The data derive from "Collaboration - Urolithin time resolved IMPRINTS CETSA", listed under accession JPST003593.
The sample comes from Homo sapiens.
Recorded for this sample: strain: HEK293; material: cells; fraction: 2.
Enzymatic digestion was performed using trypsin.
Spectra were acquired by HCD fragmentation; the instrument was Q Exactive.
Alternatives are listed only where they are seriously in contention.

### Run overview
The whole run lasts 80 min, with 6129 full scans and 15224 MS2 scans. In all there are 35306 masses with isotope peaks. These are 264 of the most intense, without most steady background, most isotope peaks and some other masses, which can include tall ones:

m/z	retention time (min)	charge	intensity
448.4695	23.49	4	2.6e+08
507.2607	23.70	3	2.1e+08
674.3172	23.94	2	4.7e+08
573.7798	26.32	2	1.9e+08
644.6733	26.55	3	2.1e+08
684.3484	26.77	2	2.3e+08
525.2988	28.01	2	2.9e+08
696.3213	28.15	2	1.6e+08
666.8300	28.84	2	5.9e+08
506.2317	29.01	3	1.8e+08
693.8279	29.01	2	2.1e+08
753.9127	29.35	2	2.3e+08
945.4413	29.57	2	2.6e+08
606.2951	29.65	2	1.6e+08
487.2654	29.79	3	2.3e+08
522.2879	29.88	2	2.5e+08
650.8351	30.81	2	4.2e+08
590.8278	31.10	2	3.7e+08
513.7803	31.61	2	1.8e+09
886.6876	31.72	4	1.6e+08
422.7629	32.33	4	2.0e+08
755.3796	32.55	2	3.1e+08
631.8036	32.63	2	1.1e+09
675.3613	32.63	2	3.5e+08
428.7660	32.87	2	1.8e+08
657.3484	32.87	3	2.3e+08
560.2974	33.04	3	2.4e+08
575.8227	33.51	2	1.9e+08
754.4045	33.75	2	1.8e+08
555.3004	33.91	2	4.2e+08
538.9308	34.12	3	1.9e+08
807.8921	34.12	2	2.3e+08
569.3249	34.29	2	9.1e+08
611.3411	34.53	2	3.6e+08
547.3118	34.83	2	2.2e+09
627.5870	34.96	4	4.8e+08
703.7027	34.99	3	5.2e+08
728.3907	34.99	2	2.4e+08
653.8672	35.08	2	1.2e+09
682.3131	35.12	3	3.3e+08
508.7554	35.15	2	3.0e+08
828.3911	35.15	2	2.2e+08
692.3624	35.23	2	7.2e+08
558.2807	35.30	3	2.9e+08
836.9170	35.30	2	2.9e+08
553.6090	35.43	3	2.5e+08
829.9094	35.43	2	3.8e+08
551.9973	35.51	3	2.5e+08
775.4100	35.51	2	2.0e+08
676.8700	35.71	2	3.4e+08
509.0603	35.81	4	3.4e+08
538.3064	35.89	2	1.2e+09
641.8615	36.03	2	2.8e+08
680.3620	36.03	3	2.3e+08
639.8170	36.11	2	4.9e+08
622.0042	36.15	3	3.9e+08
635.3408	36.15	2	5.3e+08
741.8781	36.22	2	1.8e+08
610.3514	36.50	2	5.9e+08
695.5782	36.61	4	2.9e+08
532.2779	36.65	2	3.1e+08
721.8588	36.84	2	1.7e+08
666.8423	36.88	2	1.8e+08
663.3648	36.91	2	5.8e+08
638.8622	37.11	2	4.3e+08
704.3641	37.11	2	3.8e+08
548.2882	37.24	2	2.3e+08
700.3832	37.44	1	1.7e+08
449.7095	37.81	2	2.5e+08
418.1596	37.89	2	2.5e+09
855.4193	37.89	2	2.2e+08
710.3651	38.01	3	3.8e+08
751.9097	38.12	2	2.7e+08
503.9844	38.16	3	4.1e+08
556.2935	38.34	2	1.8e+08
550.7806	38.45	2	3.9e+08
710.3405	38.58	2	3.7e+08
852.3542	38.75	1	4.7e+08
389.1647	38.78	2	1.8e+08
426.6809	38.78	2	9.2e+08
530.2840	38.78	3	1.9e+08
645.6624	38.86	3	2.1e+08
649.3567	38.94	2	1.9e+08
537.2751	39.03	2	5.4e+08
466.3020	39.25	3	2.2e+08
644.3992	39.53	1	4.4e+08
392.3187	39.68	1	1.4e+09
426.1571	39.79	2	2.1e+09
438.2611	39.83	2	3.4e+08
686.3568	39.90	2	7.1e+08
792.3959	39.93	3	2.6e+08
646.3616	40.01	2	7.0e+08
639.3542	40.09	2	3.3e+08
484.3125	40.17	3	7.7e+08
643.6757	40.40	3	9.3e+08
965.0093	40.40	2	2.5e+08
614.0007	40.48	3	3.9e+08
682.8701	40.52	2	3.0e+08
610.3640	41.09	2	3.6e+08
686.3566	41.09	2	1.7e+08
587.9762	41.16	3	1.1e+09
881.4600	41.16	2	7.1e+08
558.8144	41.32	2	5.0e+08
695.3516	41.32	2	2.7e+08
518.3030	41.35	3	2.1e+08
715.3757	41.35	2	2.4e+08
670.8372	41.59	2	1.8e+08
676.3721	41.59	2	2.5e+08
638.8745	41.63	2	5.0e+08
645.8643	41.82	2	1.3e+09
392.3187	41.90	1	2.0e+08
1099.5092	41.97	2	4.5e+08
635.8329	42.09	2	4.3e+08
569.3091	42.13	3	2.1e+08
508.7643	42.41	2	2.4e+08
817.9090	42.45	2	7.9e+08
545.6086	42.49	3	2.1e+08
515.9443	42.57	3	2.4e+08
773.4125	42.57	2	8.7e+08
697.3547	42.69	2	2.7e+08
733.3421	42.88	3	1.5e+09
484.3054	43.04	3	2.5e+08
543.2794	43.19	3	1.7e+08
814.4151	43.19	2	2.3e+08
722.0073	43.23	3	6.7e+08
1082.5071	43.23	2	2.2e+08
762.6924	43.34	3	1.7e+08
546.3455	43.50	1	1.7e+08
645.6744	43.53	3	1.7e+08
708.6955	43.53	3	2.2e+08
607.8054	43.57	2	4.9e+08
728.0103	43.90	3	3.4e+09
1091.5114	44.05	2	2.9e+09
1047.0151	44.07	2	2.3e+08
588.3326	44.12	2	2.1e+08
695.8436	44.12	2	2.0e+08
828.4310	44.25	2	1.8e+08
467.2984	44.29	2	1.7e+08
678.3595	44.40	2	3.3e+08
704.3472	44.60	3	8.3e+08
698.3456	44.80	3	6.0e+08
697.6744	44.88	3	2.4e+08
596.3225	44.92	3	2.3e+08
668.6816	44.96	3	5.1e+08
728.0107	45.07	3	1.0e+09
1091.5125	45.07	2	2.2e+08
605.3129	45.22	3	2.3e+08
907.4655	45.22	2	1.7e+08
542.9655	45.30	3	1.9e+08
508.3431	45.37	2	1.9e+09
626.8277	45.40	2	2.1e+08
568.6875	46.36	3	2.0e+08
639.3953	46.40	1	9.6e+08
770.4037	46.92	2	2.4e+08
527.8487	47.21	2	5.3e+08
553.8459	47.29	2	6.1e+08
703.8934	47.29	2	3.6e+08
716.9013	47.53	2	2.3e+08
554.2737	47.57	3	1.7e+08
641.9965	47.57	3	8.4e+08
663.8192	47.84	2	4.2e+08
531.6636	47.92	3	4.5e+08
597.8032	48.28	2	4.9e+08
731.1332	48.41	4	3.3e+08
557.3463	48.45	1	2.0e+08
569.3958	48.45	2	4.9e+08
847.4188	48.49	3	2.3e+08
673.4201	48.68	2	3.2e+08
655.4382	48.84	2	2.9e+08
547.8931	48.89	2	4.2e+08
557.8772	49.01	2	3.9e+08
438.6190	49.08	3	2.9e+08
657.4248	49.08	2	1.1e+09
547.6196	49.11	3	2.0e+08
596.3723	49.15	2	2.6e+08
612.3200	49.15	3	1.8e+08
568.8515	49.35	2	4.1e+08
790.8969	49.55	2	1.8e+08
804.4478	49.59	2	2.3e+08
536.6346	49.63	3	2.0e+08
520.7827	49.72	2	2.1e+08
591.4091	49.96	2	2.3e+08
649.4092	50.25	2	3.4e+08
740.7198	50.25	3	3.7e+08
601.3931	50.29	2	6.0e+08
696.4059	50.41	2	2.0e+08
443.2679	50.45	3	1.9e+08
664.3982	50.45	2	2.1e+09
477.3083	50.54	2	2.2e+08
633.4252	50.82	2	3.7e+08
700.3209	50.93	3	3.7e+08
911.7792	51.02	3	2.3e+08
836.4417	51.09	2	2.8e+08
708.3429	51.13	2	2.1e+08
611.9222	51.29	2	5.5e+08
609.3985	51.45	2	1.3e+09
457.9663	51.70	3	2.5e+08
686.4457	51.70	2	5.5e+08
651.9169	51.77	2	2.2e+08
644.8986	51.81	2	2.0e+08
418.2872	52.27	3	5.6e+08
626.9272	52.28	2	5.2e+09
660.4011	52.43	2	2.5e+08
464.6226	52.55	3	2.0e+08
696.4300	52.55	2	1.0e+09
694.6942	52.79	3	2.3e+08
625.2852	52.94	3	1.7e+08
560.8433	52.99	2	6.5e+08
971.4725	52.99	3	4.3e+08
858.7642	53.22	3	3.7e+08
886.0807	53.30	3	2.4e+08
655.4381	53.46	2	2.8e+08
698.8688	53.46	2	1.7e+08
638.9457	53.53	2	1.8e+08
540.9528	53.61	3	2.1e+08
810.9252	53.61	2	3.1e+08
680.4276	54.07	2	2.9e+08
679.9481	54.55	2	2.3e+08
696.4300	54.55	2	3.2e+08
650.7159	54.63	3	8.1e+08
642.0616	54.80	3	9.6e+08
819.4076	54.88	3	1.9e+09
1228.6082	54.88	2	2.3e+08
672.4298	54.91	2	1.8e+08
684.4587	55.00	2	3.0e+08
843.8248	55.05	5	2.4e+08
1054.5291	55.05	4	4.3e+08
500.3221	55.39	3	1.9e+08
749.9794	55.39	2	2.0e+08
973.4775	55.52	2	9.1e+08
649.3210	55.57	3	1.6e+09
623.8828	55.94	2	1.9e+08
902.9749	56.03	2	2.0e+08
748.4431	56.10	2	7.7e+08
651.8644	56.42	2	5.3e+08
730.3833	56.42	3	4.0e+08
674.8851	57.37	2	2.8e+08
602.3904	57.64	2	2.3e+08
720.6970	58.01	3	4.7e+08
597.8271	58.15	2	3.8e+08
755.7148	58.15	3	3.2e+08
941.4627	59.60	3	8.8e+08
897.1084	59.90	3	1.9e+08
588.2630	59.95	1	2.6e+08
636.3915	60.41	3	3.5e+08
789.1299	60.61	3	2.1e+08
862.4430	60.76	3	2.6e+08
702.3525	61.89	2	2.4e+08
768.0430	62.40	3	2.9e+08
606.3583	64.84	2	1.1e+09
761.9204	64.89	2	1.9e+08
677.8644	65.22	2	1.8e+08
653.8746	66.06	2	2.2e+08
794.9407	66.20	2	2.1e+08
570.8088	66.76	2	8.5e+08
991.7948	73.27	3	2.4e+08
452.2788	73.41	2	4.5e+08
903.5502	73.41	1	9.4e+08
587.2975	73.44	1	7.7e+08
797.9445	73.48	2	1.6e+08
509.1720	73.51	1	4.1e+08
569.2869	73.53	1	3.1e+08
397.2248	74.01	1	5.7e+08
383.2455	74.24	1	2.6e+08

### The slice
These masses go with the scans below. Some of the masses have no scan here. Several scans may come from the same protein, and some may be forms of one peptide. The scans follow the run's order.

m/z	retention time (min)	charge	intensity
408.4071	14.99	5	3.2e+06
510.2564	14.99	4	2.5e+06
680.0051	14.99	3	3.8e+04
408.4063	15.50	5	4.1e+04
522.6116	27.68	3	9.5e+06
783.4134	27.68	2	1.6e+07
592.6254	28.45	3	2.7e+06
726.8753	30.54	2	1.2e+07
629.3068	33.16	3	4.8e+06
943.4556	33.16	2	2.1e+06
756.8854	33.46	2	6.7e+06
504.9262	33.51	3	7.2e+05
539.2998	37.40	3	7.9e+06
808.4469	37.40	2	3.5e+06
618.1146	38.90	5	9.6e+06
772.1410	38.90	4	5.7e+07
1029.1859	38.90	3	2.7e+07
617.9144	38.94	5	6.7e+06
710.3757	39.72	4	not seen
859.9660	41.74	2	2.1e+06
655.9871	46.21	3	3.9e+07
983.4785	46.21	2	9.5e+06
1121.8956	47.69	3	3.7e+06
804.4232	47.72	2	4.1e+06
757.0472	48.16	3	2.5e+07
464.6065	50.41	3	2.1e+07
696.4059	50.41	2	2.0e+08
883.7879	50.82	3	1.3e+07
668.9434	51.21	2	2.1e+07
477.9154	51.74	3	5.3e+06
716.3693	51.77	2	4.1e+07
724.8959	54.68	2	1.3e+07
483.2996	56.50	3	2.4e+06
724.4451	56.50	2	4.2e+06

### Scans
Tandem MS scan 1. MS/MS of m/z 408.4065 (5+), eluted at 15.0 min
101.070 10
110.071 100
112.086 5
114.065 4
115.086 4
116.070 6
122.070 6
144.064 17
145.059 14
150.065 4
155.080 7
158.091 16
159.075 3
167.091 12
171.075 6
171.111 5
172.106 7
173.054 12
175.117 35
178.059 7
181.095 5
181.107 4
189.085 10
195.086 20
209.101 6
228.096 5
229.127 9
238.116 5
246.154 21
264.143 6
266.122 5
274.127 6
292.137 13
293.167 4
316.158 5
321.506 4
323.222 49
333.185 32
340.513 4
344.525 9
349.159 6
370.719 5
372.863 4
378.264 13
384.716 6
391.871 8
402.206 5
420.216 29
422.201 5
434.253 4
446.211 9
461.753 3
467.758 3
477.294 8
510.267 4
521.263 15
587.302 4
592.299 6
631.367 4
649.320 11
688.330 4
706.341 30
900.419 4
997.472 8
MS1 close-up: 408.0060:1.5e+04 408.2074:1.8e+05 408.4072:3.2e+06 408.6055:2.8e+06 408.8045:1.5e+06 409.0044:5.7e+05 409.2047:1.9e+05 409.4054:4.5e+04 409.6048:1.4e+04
Possible identities:
  (+304.21)-GDTPGHATPGHGGATSSAR, very strong, 99%
From: Splicing factor 3B subunit 1 (SF3B1, O75533)
Identified fragments:
110.071 immonium H
112.086 immonium R-NH3
155.080 int. PG
158.091 y1-NH3
159.075 int. SA
167.091 int. GH-CO
171.075 int. TS-H2O
175.117 y1
181.107 int. HA-CO
189.085 int. TS
195.086 int. GH
209.101 int. HA
229.127 y2-NH3
246.154 y2
266.122 int. GHA
292.137 int. PGH
316.158 y3-NH3
333.185 y3
349.159 int. PGHG
402.206 y4-H2O
420.216 y4
422.201 y9^2+
521.263 y5
592.299 y6
649.320 y7
688.330 y8-H2O
706.341 y8
900.419 y10
997.472 y11

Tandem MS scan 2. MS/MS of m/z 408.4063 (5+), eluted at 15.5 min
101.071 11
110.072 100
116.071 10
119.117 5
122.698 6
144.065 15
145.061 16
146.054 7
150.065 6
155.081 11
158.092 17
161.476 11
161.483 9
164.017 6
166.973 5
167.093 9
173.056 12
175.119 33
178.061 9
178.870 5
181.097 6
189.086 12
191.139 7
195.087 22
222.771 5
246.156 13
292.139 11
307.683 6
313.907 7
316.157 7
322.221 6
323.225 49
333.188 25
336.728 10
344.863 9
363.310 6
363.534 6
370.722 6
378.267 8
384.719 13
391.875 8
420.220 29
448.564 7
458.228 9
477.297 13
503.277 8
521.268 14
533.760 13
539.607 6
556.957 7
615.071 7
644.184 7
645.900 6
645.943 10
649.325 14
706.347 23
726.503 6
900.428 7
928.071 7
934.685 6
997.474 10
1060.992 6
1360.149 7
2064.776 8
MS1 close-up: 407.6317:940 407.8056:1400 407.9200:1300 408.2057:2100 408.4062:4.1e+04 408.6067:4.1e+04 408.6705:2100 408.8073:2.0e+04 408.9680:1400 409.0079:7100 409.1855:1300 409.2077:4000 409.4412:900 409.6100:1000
Same precursor as scan 1. The peaks in common include that scan's y2, y3, y4, y5, y7, y8, y10 and y11.
Possible identities:
  (+304.21)-GDTPGHATPGHGGATSSAR, very strong, 99%
From: Splicing factor 3B subunit 1 (SF3B1, O75533)
Identified fragments:
110.072 immonium H
158.092 y1-NH3
175.119 y1
246.156 y2
292.139 int. PGH
333.188 y3
420.220 y4
521.268 y5
649.325 y7
706.347 y8
900.428 y10
997.474 y11

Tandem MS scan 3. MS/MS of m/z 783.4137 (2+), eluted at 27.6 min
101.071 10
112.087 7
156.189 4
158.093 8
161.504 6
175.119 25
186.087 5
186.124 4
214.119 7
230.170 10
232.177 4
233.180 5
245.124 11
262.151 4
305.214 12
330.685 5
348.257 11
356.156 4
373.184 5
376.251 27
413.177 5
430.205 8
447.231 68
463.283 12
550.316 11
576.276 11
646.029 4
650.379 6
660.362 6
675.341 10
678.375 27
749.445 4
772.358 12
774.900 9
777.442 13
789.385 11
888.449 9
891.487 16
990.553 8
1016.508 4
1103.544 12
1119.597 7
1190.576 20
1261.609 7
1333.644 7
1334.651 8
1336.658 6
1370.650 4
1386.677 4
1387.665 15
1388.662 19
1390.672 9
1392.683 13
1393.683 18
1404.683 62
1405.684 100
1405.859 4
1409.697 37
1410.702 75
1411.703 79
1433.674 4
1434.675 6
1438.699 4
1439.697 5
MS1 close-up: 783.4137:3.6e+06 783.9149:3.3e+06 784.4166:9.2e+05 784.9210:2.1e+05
Possible identities:
  (+304.21)-ASSQVNVEGQSR, very strong, 99%
From: Regulator of G-protein signaling 10 (RGS10, O43665)
Identified fragments:
101.071 immonium Q
112.087 immonium R-NH3
158.093 y1-NH3
175.119 y1
245.124 y2-NH3
262.151 y2
305.214 tag ion
348.257 a1
373.184 y3-NH3
376.251 b1
430.205 y4-NH3
447.231 y4
463.283 b2
550.316 b3
576.276 y5
650.379 a4
660.362 b4-H2O
675.341 y6
678.375 b4
749.445 a5
772.358 y7-NH3
774.900 precursor-NH3^2+
777.442 b5
789.385 y7
888.449 y8
891.487 b6
990.553 b7
1016.508 y9
1103.544 y10
1119.597 b8
1190.576 y11

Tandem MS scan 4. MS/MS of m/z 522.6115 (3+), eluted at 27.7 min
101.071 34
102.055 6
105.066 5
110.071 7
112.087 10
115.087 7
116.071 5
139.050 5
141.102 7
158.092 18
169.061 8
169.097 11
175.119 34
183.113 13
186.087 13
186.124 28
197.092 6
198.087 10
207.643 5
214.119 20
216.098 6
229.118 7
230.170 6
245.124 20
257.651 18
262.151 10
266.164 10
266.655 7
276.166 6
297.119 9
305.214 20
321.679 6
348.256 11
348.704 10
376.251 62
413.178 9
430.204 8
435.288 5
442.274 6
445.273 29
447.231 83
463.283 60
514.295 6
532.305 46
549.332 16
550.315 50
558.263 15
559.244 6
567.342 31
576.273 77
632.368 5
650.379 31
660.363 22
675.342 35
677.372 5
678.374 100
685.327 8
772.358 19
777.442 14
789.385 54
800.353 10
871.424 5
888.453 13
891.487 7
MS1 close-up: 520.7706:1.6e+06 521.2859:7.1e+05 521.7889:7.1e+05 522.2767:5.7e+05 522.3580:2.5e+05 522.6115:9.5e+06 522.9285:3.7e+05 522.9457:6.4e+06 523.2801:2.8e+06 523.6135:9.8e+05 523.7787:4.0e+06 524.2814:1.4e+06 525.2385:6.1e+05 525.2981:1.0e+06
The same neutral mass as scan 3, in a different charge state and at about the same time. Shared peaks include scan 3's b6, y1, y2, y4, y5, y6, y7 and y8.
Possible identities:
  (+304.21)-ASSQVNVEGQSR, very strong, 99%
From: Regulator of G-protein signaling 10 (RGS10, O43665)
Identified fragments:
101.071 immonium Q
102.055 immonium E
112.087 immonium R-NH3
158.092 y1-NH3
175.119 y1
186.087 int. GQ
186.124 int. VN-CO
198.087 int. SQ-H2O
214.119 int. VN
216.098 int. SQ
229.118 int. VE
245.124 y2-NH3
262.151 y2
305.214 tag ion
348.256 a1
376.251 b1
430.204 y4-NH3
435.288 a2
445.273 b2-H2O
447.231 y4
463.283 b2
532.305 b3-H2O
550.315 b3
558.263 y5-H2O
559.244 y5-NH3
576.273 y5
650.379 a4
660.363 b4-H2O
675.342 y6
678.374 b4
772.358 y7-NH3
777.442 b5
789.385 y7
871.424 y8-NH3
888.453 y8
891.487 b6

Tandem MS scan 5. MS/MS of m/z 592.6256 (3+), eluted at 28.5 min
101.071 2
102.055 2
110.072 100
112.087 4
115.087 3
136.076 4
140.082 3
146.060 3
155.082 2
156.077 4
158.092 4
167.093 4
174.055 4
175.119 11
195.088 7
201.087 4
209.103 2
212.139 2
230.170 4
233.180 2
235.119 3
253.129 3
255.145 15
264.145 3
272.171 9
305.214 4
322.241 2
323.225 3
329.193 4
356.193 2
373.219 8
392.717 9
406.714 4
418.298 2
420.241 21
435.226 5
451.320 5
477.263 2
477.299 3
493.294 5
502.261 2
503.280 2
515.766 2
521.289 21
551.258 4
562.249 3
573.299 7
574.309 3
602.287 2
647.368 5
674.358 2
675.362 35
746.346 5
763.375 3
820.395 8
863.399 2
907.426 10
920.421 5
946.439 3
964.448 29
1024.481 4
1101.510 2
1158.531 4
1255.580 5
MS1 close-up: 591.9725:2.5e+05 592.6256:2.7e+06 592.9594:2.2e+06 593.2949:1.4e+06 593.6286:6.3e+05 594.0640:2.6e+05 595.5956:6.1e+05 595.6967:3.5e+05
Possible identities:
  (+304.21)-DTPGHGSGW(+3.99)AETPR, strong, 90%
From: Splicing factor 3B subunit 1 (SF3B1, O75533)
Identified fragments:
102.055 immonium E
110.072 immonium H
112.087 immonium R-NH3
155.082 int. PG
158.092 y1-NH3
167.093 int. GH-CO
175.119 y1
195.088 int. GH
201.087 int. AE
255.145 y2-NH3
272.171 y2
305.214 tag ion
356.193 y3-NH3
373.219 y3
406.714 b5^2+
420.241 b1
435.226 b6^2+
493.294 a2
502.261 y4
503.280 b2-H2O
521.289 b2
551.258 y10^2+
573.299 y5
602.287 b9^2+
647.368 a4
675.362 b4
746.346 y6-NH3
763.375 y6
820.395 y7
907.426 y8
946.439 y9-H2O
964.448 y9
1101.510 y10
1158.531 y11
1255.580 y12

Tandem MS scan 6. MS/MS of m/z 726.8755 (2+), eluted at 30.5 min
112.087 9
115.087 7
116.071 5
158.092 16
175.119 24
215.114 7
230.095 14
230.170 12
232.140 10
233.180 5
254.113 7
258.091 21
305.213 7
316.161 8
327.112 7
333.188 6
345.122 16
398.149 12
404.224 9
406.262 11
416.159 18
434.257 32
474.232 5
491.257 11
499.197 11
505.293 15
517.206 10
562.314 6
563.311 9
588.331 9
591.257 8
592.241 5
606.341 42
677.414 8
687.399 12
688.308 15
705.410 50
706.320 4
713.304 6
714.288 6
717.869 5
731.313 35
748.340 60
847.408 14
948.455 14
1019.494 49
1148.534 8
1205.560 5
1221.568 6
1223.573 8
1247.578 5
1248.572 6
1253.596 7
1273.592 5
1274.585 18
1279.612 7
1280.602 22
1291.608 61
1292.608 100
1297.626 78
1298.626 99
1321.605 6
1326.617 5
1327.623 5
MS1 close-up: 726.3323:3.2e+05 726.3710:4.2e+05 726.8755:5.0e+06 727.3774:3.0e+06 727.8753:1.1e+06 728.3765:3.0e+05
Possible identities:
  (+304.21)-EATVPC(+57.02)SATGR, very strong, 99%
From: Inactive tyrosine-protein kinase 7 (PTK7, Q13308)
Identified fragments:
112.087 immonium R-NH3
158.092 y1-NH3
175.119 y1
215.114 y2-NH3
232.140 y2
305.213 tag ion
316.161 y3-NH3
327.112 int. PC(+57.02)S-H2O
333.188 y3
345.122 int. PC(+57.02)S
404.224 y4
406.262 a1
416.159 int. PC(+57.02)SA
434.257 b1
474.232 y5-NH3
491.257 y5
505.293 b2
517.206 int. PC(+57.02)SAT
588.331 b3-H2O
606.341 b3
677.414 a4
687.399 b4-H2O
705.410 b4
717.869 precursor-H2O^2+
731.313 y7-NH3
748.340 y7
847.408 y8
948.455 y9
1019.494 y10

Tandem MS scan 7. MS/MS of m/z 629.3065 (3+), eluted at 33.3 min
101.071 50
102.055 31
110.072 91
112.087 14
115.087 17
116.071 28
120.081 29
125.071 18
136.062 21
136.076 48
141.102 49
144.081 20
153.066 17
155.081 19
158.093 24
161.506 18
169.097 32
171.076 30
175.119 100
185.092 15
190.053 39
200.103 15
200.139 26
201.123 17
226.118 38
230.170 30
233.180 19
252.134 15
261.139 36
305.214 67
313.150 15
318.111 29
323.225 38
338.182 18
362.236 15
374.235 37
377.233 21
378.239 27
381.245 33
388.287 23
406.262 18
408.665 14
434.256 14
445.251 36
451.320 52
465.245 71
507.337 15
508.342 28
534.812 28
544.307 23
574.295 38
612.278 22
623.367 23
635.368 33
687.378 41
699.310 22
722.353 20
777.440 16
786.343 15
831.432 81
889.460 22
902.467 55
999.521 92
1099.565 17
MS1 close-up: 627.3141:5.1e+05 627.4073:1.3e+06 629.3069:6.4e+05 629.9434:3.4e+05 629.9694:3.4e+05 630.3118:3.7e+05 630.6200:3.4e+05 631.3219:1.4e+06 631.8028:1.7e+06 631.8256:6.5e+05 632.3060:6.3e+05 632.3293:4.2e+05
Possible identities:
  (+304.21)-C(+57.02)M(+15.99)SSTPAGSIEAQAR, very strong, 99%
From: Inactive tyrosine-protein kinase 7 (PTK7, Q13308)
Identified fragments:
101.071 immonium Q
102.055 immonium E
112.087 immonium R-NH3
158.093 y1-NH3
175.119 y1
226.118 int. PAG
305.214 tag ion
313.150 int. PAGS
445.251 y4
465.245 b1
574.295 y5
612.278 b2
687.378 y6
699.310 b3
786.343 b4
831.432 y8
902.467 y9
999.521 y10

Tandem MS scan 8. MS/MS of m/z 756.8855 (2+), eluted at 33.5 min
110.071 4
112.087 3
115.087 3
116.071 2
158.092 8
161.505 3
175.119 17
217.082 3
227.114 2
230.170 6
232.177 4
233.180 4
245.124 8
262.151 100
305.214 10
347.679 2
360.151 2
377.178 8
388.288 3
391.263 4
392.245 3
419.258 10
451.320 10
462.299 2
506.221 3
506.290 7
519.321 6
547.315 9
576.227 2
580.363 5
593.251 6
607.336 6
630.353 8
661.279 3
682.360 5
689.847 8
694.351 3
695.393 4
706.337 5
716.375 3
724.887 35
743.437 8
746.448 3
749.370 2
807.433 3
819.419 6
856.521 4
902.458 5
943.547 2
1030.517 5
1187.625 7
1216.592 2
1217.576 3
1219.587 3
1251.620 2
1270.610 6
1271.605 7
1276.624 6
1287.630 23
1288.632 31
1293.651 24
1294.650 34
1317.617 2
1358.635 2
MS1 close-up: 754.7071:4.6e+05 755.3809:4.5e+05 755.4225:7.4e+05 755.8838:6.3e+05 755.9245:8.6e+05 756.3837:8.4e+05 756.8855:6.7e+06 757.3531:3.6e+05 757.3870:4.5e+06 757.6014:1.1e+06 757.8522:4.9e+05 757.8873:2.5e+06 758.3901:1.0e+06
Possible identities:
  (+304.21)-NQM(+15.99)LISEDSR, very strong, 99%
From: Inactive tyrosine-protein kinase 7 (PTK7, Q13308)
Identified fragments:
112.087 immonium R-NH3
158.092 y1-NH3
175.119 y1
245.124 y2-NH3
262.151 y2
305.214 tag ion
360.151 y3-NH3
377.178 y3
391.263 a1
419.258 b1
506.221 y4
519.321 a2
547.315 b2
576.227 y5-NH3
593.251 y5
630.353 b3-CH4SO
694.351 b3
706.337 y6
724.887 precursor-CH4SO^2+
743.437 b4-CH4SO
807.433 b4
819.419 y7
856.521 b5-CH4SO
902.458 y8-CH4SO
943.547 b6-CH4SO
1030.517 y9-CH4SO
1187.625 b8-CH4SO
1251.620 b8

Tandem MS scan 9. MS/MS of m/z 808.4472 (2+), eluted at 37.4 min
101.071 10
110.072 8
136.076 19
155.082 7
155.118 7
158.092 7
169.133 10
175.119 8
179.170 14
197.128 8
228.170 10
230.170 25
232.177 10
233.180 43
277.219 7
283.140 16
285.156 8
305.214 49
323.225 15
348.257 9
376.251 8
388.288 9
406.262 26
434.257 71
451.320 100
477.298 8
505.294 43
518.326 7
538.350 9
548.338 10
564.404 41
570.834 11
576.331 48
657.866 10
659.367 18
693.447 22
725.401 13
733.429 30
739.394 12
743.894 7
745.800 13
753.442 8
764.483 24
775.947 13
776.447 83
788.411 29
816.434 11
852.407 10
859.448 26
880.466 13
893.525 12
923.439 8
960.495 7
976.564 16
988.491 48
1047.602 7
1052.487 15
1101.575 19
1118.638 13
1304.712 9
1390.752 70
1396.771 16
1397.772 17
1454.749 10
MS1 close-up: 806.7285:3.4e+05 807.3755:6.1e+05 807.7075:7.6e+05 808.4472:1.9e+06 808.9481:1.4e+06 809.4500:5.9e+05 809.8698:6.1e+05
Possible identities:
  (+304.21)-EAAM(+15.99)EAEIK(+304.21), very strong, 99%
From: Transcription elongation regulator 1 (TCERG1, O14776)
Identified fragments:
305.214 tag ion
406.262 a1
434.257 b1
451.320 y1
477.298 a2
505.294 b2
548.338 a3
564.404 y2
576.331 b3
659.367 b4-CH4SO
693.447 y3
764.483 y4
776.447 precursor-CH4SO^2+
788.411 b5-CH4SO
852.407 b5
859.448 b6-CH4SO
893.525 y5
923.439 b6
976.564 y6-CH4SO
988.491 b7-CH4SO
1047.602 y7-CH4SO
1052.487 b7
1101.575 b8-CH4SO
1118.638 y8-CH4SO

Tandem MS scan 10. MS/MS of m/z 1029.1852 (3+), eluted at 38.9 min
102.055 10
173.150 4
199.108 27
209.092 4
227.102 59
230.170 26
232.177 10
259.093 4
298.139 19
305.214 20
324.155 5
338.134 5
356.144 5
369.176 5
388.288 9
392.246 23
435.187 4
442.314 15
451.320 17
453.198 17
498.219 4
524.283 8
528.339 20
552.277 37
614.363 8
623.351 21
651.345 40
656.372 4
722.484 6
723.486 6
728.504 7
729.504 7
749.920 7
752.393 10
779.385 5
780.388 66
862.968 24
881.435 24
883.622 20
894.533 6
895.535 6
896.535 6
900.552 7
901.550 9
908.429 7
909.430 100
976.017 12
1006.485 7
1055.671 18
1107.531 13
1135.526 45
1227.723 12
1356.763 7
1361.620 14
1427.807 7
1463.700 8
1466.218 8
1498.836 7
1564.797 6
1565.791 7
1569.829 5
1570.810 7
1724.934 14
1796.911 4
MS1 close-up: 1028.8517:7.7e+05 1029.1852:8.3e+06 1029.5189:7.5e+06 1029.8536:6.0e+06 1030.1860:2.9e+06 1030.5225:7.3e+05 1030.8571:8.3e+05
Possible identities:
  (+304.21)-SC(+57.02)VEEPEPEPEAAEGDGDK(+304.21)K(+304.21), very strong, 99%
From: Hepatoma-derived growth factor (HDGF, P51858)
Identified fragments:
102.055 immonium E
199.108 int. EP-CO
209.092 int. EP-H2O
227.102 int. EP
259.093 int. EE
298.139 int. PEA
305.214 tag ion
324.155 int. PEP
338.134 int. EEP-H2O
356.144 int. EEP
369.176 int. PEAA
392.246 b1
442.314 y2^2+
451.320 y1
453.198 int. EPEP
498.219 int. PEAAE
524.283 a2
528.339 y4^2+
552.277 b2
614.363 y6^2+
623.351 a3
651.345 b3
749.920 y9^2+
752.393 a4
780.388 b4
862.968 y11^2+
881.435 a5
883.622 y2
909.430 b5
976.017 y13^2+
1006.485 b6
1055.671 y4
1107.531 a7
1135.526 b7
1227.723 y6
1356.763 y7
1361.620 b9
1427.807 y8
1498.836 y9
1724.934 y11

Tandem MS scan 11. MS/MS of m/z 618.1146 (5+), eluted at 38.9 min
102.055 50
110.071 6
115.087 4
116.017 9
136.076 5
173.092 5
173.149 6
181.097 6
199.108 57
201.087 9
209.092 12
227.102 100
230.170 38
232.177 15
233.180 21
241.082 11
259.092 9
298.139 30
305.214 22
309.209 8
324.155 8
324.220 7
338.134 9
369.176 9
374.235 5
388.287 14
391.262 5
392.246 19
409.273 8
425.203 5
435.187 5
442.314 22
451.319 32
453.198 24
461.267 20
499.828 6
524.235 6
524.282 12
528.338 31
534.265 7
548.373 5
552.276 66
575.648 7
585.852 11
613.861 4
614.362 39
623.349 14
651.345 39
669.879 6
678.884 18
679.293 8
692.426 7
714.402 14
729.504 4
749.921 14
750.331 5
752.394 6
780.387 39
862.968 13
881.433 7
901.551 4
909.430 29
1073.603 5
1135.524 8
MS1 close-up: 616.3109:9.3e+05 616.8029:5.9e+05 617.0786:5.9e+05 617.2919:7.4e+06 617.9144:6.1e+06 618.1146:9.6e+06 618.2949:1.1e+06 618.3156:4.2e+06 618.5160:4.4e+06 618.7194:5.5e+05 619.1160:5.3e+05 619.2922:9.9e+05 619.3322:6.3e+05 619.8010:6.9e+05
Possible identities:
  (+304.21)-SC(+57.02)VEEPEPEPEAAEGDGDK(+304.21)K(+304.21) selected as M+1, very strong, 99%
From: Hepatoma-derived growth factor (HDGF, P51858)
Identified fragments:
102.055 immonium E
173.092 int. EA-CO
199.108 int. EP-CO
201.087 int. EA
209.092 int. EP-H2O
227.102 int. EP
241.082 int. EE-H2O
259.092 int. EE
298.139 int. PEA
305.214 tag ion
324.155 int. PEP
369.176 int. PEAA
392.246 b1
442.314 y2^2+
451.319 y1
453.198 int. EPEP
499.828 y3^2+
524.235 int. PEPEA
524.282 a2
528.338 y4^2+
534.265 b2-H2O
552.276 b2
575.648 y11^3+
585.852 y5^2+
614.362 y6^2+
623.349 a3
651.345 b3
669.879 y7-H2O^2+
678.884 y7^2+
679.293 int. PEPEPE
714.402 y8^2+
749.921 y9^2+
752.394 a4
780.387 b4
862.968 y11^2+
881.433 a5
909.430 b5
1135.524 b7

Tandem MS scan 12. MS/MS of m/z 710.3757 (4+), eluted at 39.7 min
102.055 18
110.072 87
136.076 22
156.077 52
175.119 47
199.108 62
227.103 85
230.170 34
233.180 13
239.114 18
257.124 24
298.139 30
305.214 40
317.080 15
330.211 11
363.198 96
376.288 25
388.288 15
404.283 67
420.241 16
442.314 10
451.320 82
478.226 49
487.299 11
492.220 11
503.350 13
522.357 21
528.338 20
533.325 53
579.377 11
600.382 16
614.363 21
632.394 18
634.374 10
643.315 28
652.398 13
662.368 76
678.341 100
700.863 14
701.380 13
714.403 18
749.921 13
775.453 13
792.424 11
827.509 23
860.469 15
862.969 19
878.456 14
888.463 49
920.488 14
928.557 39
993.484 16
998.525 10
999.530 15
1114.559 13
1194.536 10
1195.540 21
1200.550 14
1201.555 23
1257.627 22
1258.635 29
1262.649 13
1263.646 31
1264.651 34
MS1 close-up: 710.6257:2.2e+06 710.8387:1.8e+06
Relative to scan 10, this peptide measures about 247.06 Da lighter. Shared peaks include scan 10's y1, y2^2+, y4^2+, y6^2+, y9^2+ and y11^2+. Shifted by that mass: scan 10's b3 to 404.283 (b1 here), b4 to 533.325 (b2 here), b5 to 662.368 (b3 here), b7 to 888.463 (b5 here), b9 to 1114.559 (b7 here).
Possible identities:
  (+304.21)-VEEPEPEPEAAEGDGDK(+304.21)K(+304.21), very strong, 99%
From: Hepatoma-derived growth factor (HDGF, P51858)
Identified fragments:
102.055 immonium E
298.139 int. PEA
305.214 tag ion
376.288 a1
404.283 b1
442.314 y2^2+
451.320 y1
528.338 y4^2+
533.325 b2
614.363 y6^2+
634.374 a3
662.368 b3
714.403 y8^2+
749.921 y9^2+
860.469 a5
862.969 y11^2+
888.463 b5
1114.559 b7

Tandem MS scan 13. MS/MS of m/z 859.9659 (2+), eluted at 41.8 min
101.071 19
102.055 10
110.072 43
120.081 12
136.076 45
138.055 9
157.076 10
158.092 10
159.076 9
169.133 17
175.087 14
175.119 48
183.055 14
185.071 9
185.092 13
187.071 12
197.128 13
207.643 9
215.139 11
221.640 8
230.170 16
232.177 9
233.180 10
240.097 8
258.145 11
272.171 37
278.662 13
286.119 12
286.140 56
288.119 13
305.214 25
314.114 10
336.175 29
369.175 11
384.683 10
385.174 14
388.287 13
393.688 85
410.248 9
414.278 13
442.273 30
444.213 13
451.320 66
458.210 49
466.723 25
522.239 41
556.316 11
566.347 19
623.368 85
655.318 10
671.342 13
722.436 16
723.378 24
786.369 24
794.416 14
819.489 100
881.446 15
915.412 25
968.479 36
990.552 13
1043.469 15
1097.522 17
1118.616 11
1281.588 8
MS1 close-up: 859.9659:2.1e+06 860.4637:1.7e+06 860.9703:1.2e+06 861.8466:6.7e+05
Possible identities:
  ADVLTTGAGNPVGDK(+304.21), very strong, 99%
From: Catalase (CAT, P04040)
Identified fragments:
159.076 a2
187.071 b2
258.145 a3
286.140 b3
305.214 tag ion
369.175 int. PVGD
451.320 y1
566.347 y2
623.368 y3
722.436 y4
819.489 y5
990.552 y7
1118.616 y9

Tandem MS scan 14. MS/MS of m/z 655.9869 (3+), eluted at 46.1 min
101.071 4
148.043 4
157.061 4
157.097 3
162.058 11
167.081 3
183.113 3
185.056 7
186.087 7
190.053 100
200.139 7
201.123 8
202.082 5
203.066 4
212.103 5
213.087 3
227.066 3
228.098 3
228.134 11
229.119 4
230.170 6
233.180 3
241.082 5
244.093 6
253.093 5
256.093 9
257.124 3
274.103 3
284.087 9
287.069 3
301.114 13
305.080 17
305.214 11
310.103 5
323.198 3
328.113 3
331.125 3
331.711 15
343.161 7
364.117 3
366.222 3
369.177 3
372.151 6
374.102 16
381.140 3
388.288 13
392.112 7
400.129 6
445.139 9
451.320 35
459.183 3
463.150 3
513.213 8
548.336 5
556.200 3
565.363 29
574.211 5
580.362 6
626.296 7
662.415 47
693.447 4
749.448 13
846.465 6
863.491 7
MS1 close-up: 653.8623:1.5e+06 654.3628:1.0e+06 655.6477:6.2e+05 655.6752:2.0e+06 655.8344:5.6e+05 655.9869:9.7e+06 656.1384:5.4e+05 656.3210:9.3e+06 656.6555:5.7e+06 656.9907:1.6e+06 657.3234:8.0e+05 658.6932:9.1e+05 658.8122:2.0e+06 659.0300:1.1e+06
Possible identities:
  (+42.01)-M(+15.99)DSAGQDINLNSPNK(+304.21), very strong, 99%
From: Tumor protein D54 (TPD52L2, O43399)
Identified fragments:
101.071 immonium Q
162.058 a1
185.056 int. DS-H2O
186.087 int. GQ
190.053 b1
200.139 int. IN-CO
201.123 int. DI-CO
202.082 int. NS
203.066 int. DS
212.103 int. PN
228.134 int. IN
229.119 int. DI
241.082 b2-CH4SO
244.093 int. QD
256.093 int. DSA-H2O
257.124 int. AGQ
274.103 int. DSA
287.069 b2-H2O
301.114 int. GQD
305.080 b2
305.214 tag ion
323.198 y3-NH3^2+
328.113 b3-CH4SO
331.125 int. DSAG
331.711 y3^2+
343.161 int. DIN
364.117 a3
366.222 y4-H2O^2+
372.151 int. AGQD
374.102 b3-H2O
392.112 b3
445.139 b4-H2O
451.320 y1
463.150 b4
548.336 y2-NH3
565.363 y2
662.415 y3
749.448 y4
846.465 y5-NH3
863.491 y5

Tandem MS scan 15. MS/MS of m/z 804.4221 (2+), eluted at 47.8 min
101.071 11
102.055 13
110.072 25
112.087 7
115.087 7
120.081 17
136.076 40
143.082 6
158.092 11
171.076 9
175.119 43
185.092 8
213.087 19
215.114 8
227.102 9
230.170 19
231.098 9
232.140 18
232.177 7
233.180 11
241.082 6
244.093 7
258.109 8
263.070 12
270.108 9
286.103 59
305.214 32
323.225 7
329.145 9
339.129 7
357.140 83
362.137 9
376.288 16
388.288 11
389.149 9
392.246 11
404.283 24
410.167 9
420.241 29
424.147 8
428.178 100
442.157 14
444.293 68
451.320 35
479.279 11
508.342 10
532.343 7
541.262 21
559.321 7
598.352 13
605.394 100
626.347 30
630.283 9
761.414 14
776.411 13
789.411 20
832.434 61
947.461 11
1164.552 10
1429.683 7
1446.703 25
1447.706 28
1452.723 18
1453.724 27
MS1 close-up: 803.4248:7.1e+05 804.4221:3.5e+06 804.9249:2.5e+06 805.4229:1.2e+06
Possible identities:
  (+304.21)-VQEN(+0.98)C(+57.02)IDLVGR, very strong, 99%
From: Splicing factor 3B subunit 1 (SF3B1, O75533)
Identified fragments:
101.071 immonium Q
102.055 immonium E
112.087 immonium R-NH3
158.092 y1-NH3
175.119 y1
215.114 y2-NH3
232.140 y2
305.214 tag ion
376.288 a1
389.149 int. N(+0.98)C(+57.02)I
404.283 b1
444.293 y4
532.343 b2
559.321 y5
776.411 b4
832.434 y7
947.461 y8
1164.552 b7

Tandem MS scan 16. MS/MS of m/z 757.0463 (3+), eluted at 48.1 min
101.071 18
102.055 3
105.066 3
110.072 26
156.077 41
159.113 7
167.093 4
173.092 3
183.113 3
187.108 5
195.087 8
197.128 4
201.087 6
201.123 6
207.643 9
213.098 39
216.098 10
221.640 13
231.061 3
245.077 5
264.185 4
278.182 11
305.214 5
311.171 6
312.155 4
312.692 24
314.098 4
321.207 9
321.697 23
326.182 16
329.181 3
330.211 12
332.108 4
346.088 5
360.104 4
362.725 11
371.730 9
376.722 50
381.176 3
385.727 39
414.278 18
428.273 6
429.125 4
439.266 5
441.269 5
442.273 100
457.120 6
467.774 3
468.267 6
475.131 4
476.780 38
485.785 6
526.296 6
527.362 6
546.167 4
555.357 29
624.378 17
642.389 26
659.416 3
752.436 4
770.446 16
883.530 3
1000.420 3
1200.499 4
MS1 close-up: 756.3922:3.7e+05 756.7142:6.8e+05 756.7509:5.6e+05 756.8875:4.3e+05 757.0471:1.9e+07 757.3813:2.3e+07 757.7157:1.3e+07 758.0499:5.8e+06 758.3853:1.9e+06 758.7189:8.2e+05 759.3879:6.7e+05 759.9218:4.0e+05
Possible identities:
  (+304.21)-HISQISVAEDDDESLLGH, very strong, 99%
From: Adenosine 5'-monophosphoramidase HINT1 (HINT1, P49773)
Identified fragments:
101.071 immonium Q
102.055 immonium E
110.072 immonium H
156.077 y1
159.113 int. SV-CO
173.092 int. AE-CO
183.113 int. IS-H2O
187.108 int. SV
195.087 y2-H2O
201.087 int. AE
201.123 int. IS
213.098 y2
216.098 int. SQ
221.640 b1^2+
231.061 int. DD
245.077 int. ED
278.182 b2^2+
305.214 tag ion
311.171 int. ISQ-H2O
312.692 b3-H2O^2+
314.098 int. DES-H2O
321.697 b3^2+
326.182 y3
329.181 int. ISQ
332.108 int. DES
346.088 int. DDD
360.104 int. EDD
376.722 b4-H2O^2+
385.727 b4^2+
414.278 a1
439.266 y4
442.273 b1
475.131 int. EDDD
476.780 b6-H2O^2+
485.785 b6^2+
526.296 y5
527.362 a2
555.357 b2
624.378 b3-H2O
642.389 b3
752.436 b4-H2O
770.446 b4
883.530 b5
1000.420 y9
1200.499 y11

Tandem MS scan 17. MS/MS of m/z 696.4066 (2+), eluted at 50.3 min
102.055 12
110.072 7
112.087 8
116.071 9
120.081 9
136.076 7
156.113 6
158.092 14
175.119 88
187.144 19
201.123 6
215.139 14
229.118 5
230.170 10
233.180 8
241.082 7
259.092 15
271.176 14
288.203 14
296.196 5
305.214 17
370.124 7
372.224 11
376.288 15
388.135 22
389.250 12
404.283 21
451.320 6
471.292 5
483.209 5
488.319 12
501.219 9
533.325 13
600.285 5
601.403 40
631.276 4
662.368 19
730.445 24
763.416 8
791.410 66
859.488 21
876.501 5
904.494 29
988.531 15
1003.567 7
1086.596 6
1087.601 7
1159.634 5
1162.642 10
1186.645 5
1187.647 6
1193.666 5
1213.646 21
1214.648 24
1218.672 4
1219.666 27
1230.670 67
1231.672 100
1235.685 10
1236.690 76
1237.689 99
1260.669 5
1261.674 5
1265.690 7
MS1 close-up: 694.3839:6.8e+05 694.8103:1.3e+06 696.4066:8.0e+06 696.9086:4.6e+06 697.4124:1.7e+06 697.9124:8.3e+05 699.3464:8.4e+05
Possible identities:
  (+304.21)-VEEEIVTLR, very strong, 99%
From: Tumor protein D54 (TPD52L2, O43399)
Identified fragments:
102.055 immonium E
112.087 immonium R-NH3
158.092 y1-NH3
175.119 y1
271.176 y2-NH3
288.203 y2
305.214 tag ion
370.124 int. EEE-H2O
372.224 y3-NH3
376.288 a1
388.135 int. EEE
389.250 y3
404.283 b1
471.292 y4-NH3
488.319 y4
501.219 int. EEEI
533.325 b2
601.403 y5
662.368 b3
730.445 y6
763.416 a4
791.410 b4
859.488 y7
876.501 a5
904.494 b5
988.531 y8
1003.567 b6
1086.596 b7-H2O
1087.601 b7-H2O isotope

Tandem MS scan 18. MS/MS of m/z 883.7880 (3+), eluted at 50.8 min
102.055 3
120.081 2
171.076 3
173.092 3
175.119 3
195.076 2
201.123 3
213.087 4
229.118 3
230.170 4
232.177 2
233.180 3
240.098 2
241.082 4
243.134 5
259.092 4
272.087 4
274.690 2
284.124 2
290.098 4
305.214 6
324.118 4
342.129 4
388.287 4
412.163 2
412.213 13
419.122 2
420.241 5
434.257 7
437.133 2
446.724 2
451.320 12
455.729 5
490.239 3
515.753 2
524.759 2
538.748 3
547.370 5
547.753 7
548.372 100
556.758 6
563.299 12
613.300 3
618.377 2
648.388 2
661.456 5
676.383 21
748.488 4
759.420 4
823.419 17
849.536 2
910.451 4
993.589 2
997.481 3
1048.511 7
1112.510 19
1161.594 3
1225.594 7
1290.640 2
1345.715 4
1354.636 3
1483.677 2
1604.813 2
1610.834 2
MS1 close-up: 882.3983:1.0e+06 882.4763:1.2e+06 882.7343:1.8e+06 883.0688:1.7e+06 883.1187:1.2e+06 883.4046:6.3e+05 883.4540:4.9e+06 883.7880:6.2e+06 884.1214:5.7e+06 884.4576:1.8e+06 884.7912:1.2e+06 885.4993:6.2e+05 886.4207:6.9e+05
Possible identities:
  (+304.21)-EELM(+15.99)SSDLEETAGSTSIPK(+304.21) selected as M+1, very strong, 99%
From: Nucleolar protein 56 (NOP56, O00567)
Identified fragments:
102.055 immonium E
173.092 int. TA
201.123 int. SI
229.118 int. DL
241.082 int. EE-H2O
243.134 int. EL
259.092 int. EE
272.087 int. SSD-H2O
274.690 y2^2+
290.098 int. SSD
305.214 tag ion
434.257 b1
437.133 int. M(+15.99)SSD
451.320 y1
548.372 y2
563.299 b2
648.388 a3
661.456 y3
676.383 b3
748.488 y4
759.420 b4-CH4SO
823.419 b4
849.536 y5
910.451 b5
993.589 y7
997.481 b6
1048.511 b7-CH4SO
1112.510 b7
1161.594 b8-CH4SO
1225.594 b8
1290.640 b9-CH4SO
1354.636 b9
1483.677 b10

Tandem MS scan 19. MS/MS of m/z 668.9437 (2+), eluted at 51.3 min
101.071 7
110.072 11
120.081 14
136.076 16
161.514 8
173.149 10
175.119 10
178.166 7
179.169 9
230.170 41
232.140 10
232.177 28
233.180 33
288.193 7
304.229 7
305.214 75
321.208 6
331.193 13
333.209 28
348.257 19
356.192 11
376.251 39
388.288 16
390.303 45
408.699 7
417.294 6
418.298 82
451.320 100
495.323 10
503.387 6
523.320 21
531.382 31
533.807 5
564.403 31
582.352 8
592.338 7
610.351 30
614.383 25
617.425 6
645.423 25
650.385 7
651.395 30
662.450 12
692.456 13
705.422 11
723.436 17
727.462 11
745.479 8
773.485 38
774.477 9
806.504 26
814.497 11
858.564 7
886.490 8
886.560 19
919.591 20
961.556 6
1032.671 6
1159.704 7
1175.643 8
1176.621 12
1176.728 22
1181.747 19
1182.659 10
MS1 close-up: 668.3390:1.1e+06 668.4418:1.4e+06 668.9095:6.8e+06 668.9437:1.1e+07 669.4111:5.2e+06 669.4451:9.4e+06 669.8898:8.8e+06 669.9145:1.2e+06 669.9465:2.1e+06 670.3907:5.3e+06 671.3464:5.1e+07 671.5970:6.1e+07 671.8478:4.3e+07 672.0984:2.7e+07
Possible identities: unknown

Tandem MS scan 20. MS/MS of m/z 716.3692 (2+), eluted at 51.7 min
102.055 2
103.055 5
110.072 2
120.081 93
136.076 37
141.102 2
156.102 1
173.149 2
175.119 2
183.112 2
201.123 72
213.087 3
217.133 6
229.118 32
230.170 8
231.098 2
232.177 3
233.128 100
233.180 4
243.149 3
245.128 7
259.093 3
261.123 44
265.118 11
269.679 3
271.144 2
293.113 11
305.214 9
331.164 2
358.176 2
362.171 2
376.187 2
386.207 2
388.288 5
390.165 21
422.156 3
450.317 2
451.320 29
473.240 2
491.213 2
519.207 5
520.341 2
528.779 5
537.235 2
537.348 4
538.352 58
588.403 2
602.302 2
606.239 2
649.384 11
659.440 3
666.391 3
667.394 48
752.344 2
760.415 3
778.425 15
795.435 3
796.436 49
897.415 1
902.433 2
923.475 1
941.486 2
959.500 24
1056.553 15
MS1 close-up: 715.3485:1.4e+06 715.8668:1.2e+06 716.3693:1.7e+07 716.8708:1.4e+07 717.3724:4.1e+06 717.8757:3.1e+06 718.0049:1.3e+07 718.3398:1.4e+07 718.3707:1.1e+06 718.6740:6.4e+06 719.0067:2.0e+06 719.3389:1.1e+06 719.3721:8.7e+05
Possible identities:
  DLFPYEESK(+304.21), very strong, 99%
From: Hepatoma-derived growth factor (HDGF, P51858)
Identified fragments:
102.055 immonium E
120.081 immonium F
136.076 immonium Y
201.123 a2
217.133 int. FP-CO
229.118 b2
231.098 int. EE-CO
233.128 int. PY-CO
245.128 int. FP
259.093 int. EE
261.123 int. PY
265.118 int. YE-CO
293.113 int. YE
305.214 tag ion
358.176 b3-H2O
376.187 b3
390.165 int. PYE
422.156 int. YEE
451.320 y1
473.240 b4
519.207 int. PYEE
520.341 y2-H2O
528.779 y6^2+
537.235 int. FPYE
538.352 y2
606.239 int. PYEES
649.384 y3-H2O
667.394 y3
778.425 y4-H2O
796.436 y4
941.486 y5-H2O
959.500 y5
1056.553 y6

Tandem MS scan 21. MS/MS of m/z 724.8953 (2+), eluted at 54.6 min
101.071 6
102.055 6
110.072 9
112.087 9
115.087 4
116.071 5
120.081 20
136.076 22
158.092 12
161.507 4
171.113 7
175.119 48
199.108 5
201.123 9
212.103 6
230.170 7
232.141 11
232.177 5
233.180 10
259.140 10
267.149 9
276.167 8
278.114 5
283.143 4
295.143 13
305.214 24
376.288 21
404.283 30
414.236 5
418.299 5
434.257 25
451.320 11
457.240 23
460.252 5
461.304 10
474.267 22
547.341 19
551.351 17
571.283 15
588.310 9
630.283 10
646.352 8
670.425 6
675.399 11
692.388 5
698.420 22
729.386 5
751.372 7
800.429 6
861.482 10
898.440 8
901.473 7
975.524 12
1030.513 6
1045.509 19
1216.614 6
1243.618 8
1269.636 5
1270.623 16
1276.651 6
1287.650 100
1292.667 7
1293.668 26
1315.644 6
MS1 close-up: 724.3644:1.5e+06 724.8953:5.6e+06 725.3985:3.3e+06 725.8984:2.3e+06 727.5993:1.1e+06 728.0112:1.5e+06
Possible identities:
  (+304.21)-VFFYNPTTR, very strong, 99%
From: Transcription elongation regulator 1 (TCERG1, O14776)
Identified fragments:
112.087 immonium R-NH3
120.081 immonium F
136.076 immonium Y
158.092 y1-NH3
171.113 int. PT-CO
175.119 y1
199.108 int. PT
212.103 int. NP
259.140 y2-NH3
267.149 int. FF-CO
276.167 y2
278.114 int. YN
295.143 int. FF
305.214 tag ion
376.288 a1
404.283 b1
457.240 y4-NH3
474.267 y4
551.351 b2
571.283 y5-NH3
588.310 y5
670.425 a3
698.420 b3
751.372 y6
861.482 b4
898.440 y7
975.524 b5
1045.509 y8

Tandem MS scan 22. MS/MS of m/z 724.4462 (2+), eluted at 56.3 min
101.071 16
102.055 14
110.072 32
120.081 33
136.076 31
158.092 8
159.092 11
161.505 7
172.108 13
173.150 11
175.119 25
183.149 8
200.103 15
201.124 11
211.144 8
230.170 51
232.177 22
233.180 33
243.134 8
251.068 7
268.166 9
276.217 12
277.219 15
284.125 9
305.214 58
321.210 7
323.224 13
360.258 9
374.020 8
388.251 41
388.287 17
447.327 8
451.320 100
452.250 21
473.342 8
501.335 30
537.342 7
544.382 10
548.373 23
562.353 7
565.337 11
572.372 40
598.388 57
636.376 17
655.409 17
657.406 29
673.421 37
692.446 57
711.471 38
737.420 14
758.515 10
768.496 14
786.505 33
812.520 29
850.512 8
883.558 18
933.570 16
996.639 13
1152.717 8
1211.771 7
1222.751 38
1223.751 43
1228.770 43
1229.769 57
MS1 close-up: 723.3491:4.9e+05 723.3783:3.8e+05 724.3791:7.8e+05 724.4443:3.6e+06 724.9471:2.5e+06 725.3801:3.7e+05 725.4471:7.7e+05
Possible identities:
  (+304.21)-M(+15.99)LATLFK(+304.21), very strong, 99%
From: COP9 signalosome complex subunit 4 (COPS4, Q9BT78)
Identified fragments:
120.081 immonium F
305.214 tag ion
451.320 y1
452.250 b1
501.335 b2-CH4SO
537.342 a2
565.337 b2
572.372 b3-CH4SO
598.388 y2
636.376 b3
673.421 b4-CH4SO
692.446 precursor-CH4SO^2+
711.471 y3
737.420 b4
786.505 b5-CH4SO
812.520 y4
883.558 y5
933.570 b6-CH4SO
996.639 y6

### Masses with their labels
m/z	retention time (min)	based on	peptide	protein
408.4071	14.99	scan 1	(+304.21)-GDTPGHATPGHGGATSSAR	SF3B1
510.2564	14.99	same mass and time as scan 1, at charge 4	(+304.21)-GDTPGHATPGHGGATSSAR	SF3B1
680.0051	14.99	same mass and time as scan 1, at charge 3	(+304.21)-GDTPGHATPGHGGATSSAR	SF3B1
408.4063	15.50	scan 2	(+304.21)-GDTPGHATPGHGGATSSAR	SF3B1
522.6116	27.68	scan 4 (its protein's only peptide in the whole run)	(+304.21)-ASSQVNVEGQSR	RGS10 (rests on one peptide)
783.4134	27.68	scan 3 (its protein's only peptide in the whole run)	(+304.21)-ASSQVNVEGQSR	RGS10 (rests on one peptide)
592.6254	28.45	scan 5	(+304.21)-DTPGHGSGW(+3.99)AETPR	SF3B1
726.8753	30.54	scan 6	(+304.21)-EATVPC(+57.02)SATGR	PTK7
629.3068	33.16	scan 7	(+304.21)-C(+57.02)M(+15.99)SSTPAGSIEAQAR	PTK7
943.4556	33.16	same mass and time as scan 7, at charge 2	(+304.21)-C(+57.02)M(+15.99)SSTPAGSIEAQAR	PTK7
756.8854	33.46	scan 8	(+304.21)-NQM(+15.99)LISEDSR	PTK7
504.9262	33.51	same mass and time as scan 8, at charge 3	(+304.21)-NQM(+15.99)LISEDSR	PTK7
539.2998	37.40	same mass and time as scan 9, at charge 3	(+304.21)-EAAM(+15.99)EAEIK(+304.21)	TCERG1
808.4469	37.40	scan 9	(+304.21)-EAAM(+15.99)EAEIK(+304.21)	TCERG1
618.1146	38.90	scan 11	(+304.21)-SC(+57.02)VEEPEPEPEAAEGDGDK(+304.21)K(+304.21) selected as M+1	HDGF
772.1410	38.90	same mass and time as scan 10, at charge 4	(+304.21)-SC(+57.02)VEEPEPEPEAAEGDGDK(+304.21)K(+304.21)	HDGF
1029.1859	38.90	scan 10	(+304.21)-SC(+57.02)VEEPEPEPEAAEGDGDK(+304.21)K(+304.21)	HDGF
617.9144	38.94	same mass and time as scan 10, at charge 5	(+304.21)-SC(+57.02)VEEPEPEPEAAEGDGDK(+304.21)K(+304.21)	HDGF
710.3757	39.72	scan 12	(+304.21)-VEEPEPEPEAAEGDGDK(+304.21)K(+304.21)	HDGF
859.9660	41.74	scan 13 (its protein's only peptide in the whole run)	ADVLTTGAGNPVGDK(+304.21)	CAT (rests on one peptide)
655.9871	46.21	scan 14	(+42.01)-M(+15.99)DSAGQDINLNSPNK(+304.21)	TPD52L2
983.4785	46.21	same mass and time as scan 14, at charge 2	(+42.01)-M(+15.99)DSAGQDINLNSPNK(+304.21)	TPD52L2
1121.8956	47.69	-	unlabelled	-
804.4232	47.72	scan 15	(+304.21)-VQEN(+0.98)C(+57.02)IDLVGR	SF3B1
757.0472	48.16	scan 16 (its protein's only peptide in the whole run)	(+304.21)-HISQISVAEDDDESLLGH	HINT1 (rests on one peptide)
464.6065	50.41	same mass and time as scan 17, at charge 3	(+304.21)-VEEEIVTLR	TPD52L2
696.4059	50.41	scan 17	(+304.21)-VEEEIVTLR	TPD52L2
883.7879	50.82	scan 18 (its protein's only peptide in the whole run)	(+304.21)-EELM(+15.99)SSDLEETAGSTSIPK(+304.21) selected as M+1	NOP56 (rests on one peptide)
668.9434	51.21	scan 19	unlabelled	-
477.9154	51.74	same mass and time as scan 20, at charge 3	DLFPYEESK(+304.21)	HDGF
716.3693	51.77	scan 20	DLFPYEESK(+304.21)	HDGF
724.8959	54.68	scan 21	(+304.21)-VFFYNPTTR	TCERG1
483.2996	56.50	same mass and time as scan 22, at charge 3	(+304.21)-M(+15.99)LATLFK(+304.21)	COPS4
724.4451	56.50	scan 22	(+304.21)-M(+15.99)LATLFK(+304.21)	COPS4

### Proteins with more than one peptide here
- Scans 1, 2, 5 and 15: 3 peptides of Splicing factor 3B subunit 1 (SF3B1, O75533). These scans cover residues 271-289, 302-315 and 1031-1041 of its 1304 residues.
- Scans 6, 7 and 8: 3 peptides of Inactive tyrosine-protein kinase 7 (PTK7, Q13308). These scans cover residues 448-457, 481-495 and 519-529 of its 1070 residues.
- Scans 9 and 21: 2 peptides of Transcription elongation regulator 1 (TCERG1, O14776). These scans cover residues 544-552 and 641-649 of its 1098 residues.
- Scans 10, 11, 12 and 20: 3 peptides of Hepatoma-derived growth factor (HDGF, P51858). These scans cover residues 62-70 and 107-126 of its 240 residues.
- Scans 14 and 17: 2 peptides of Tumor protein D54 (TPD52L2, O43399). These scans cover residues 1-15 and 56-64 of its 206 residues.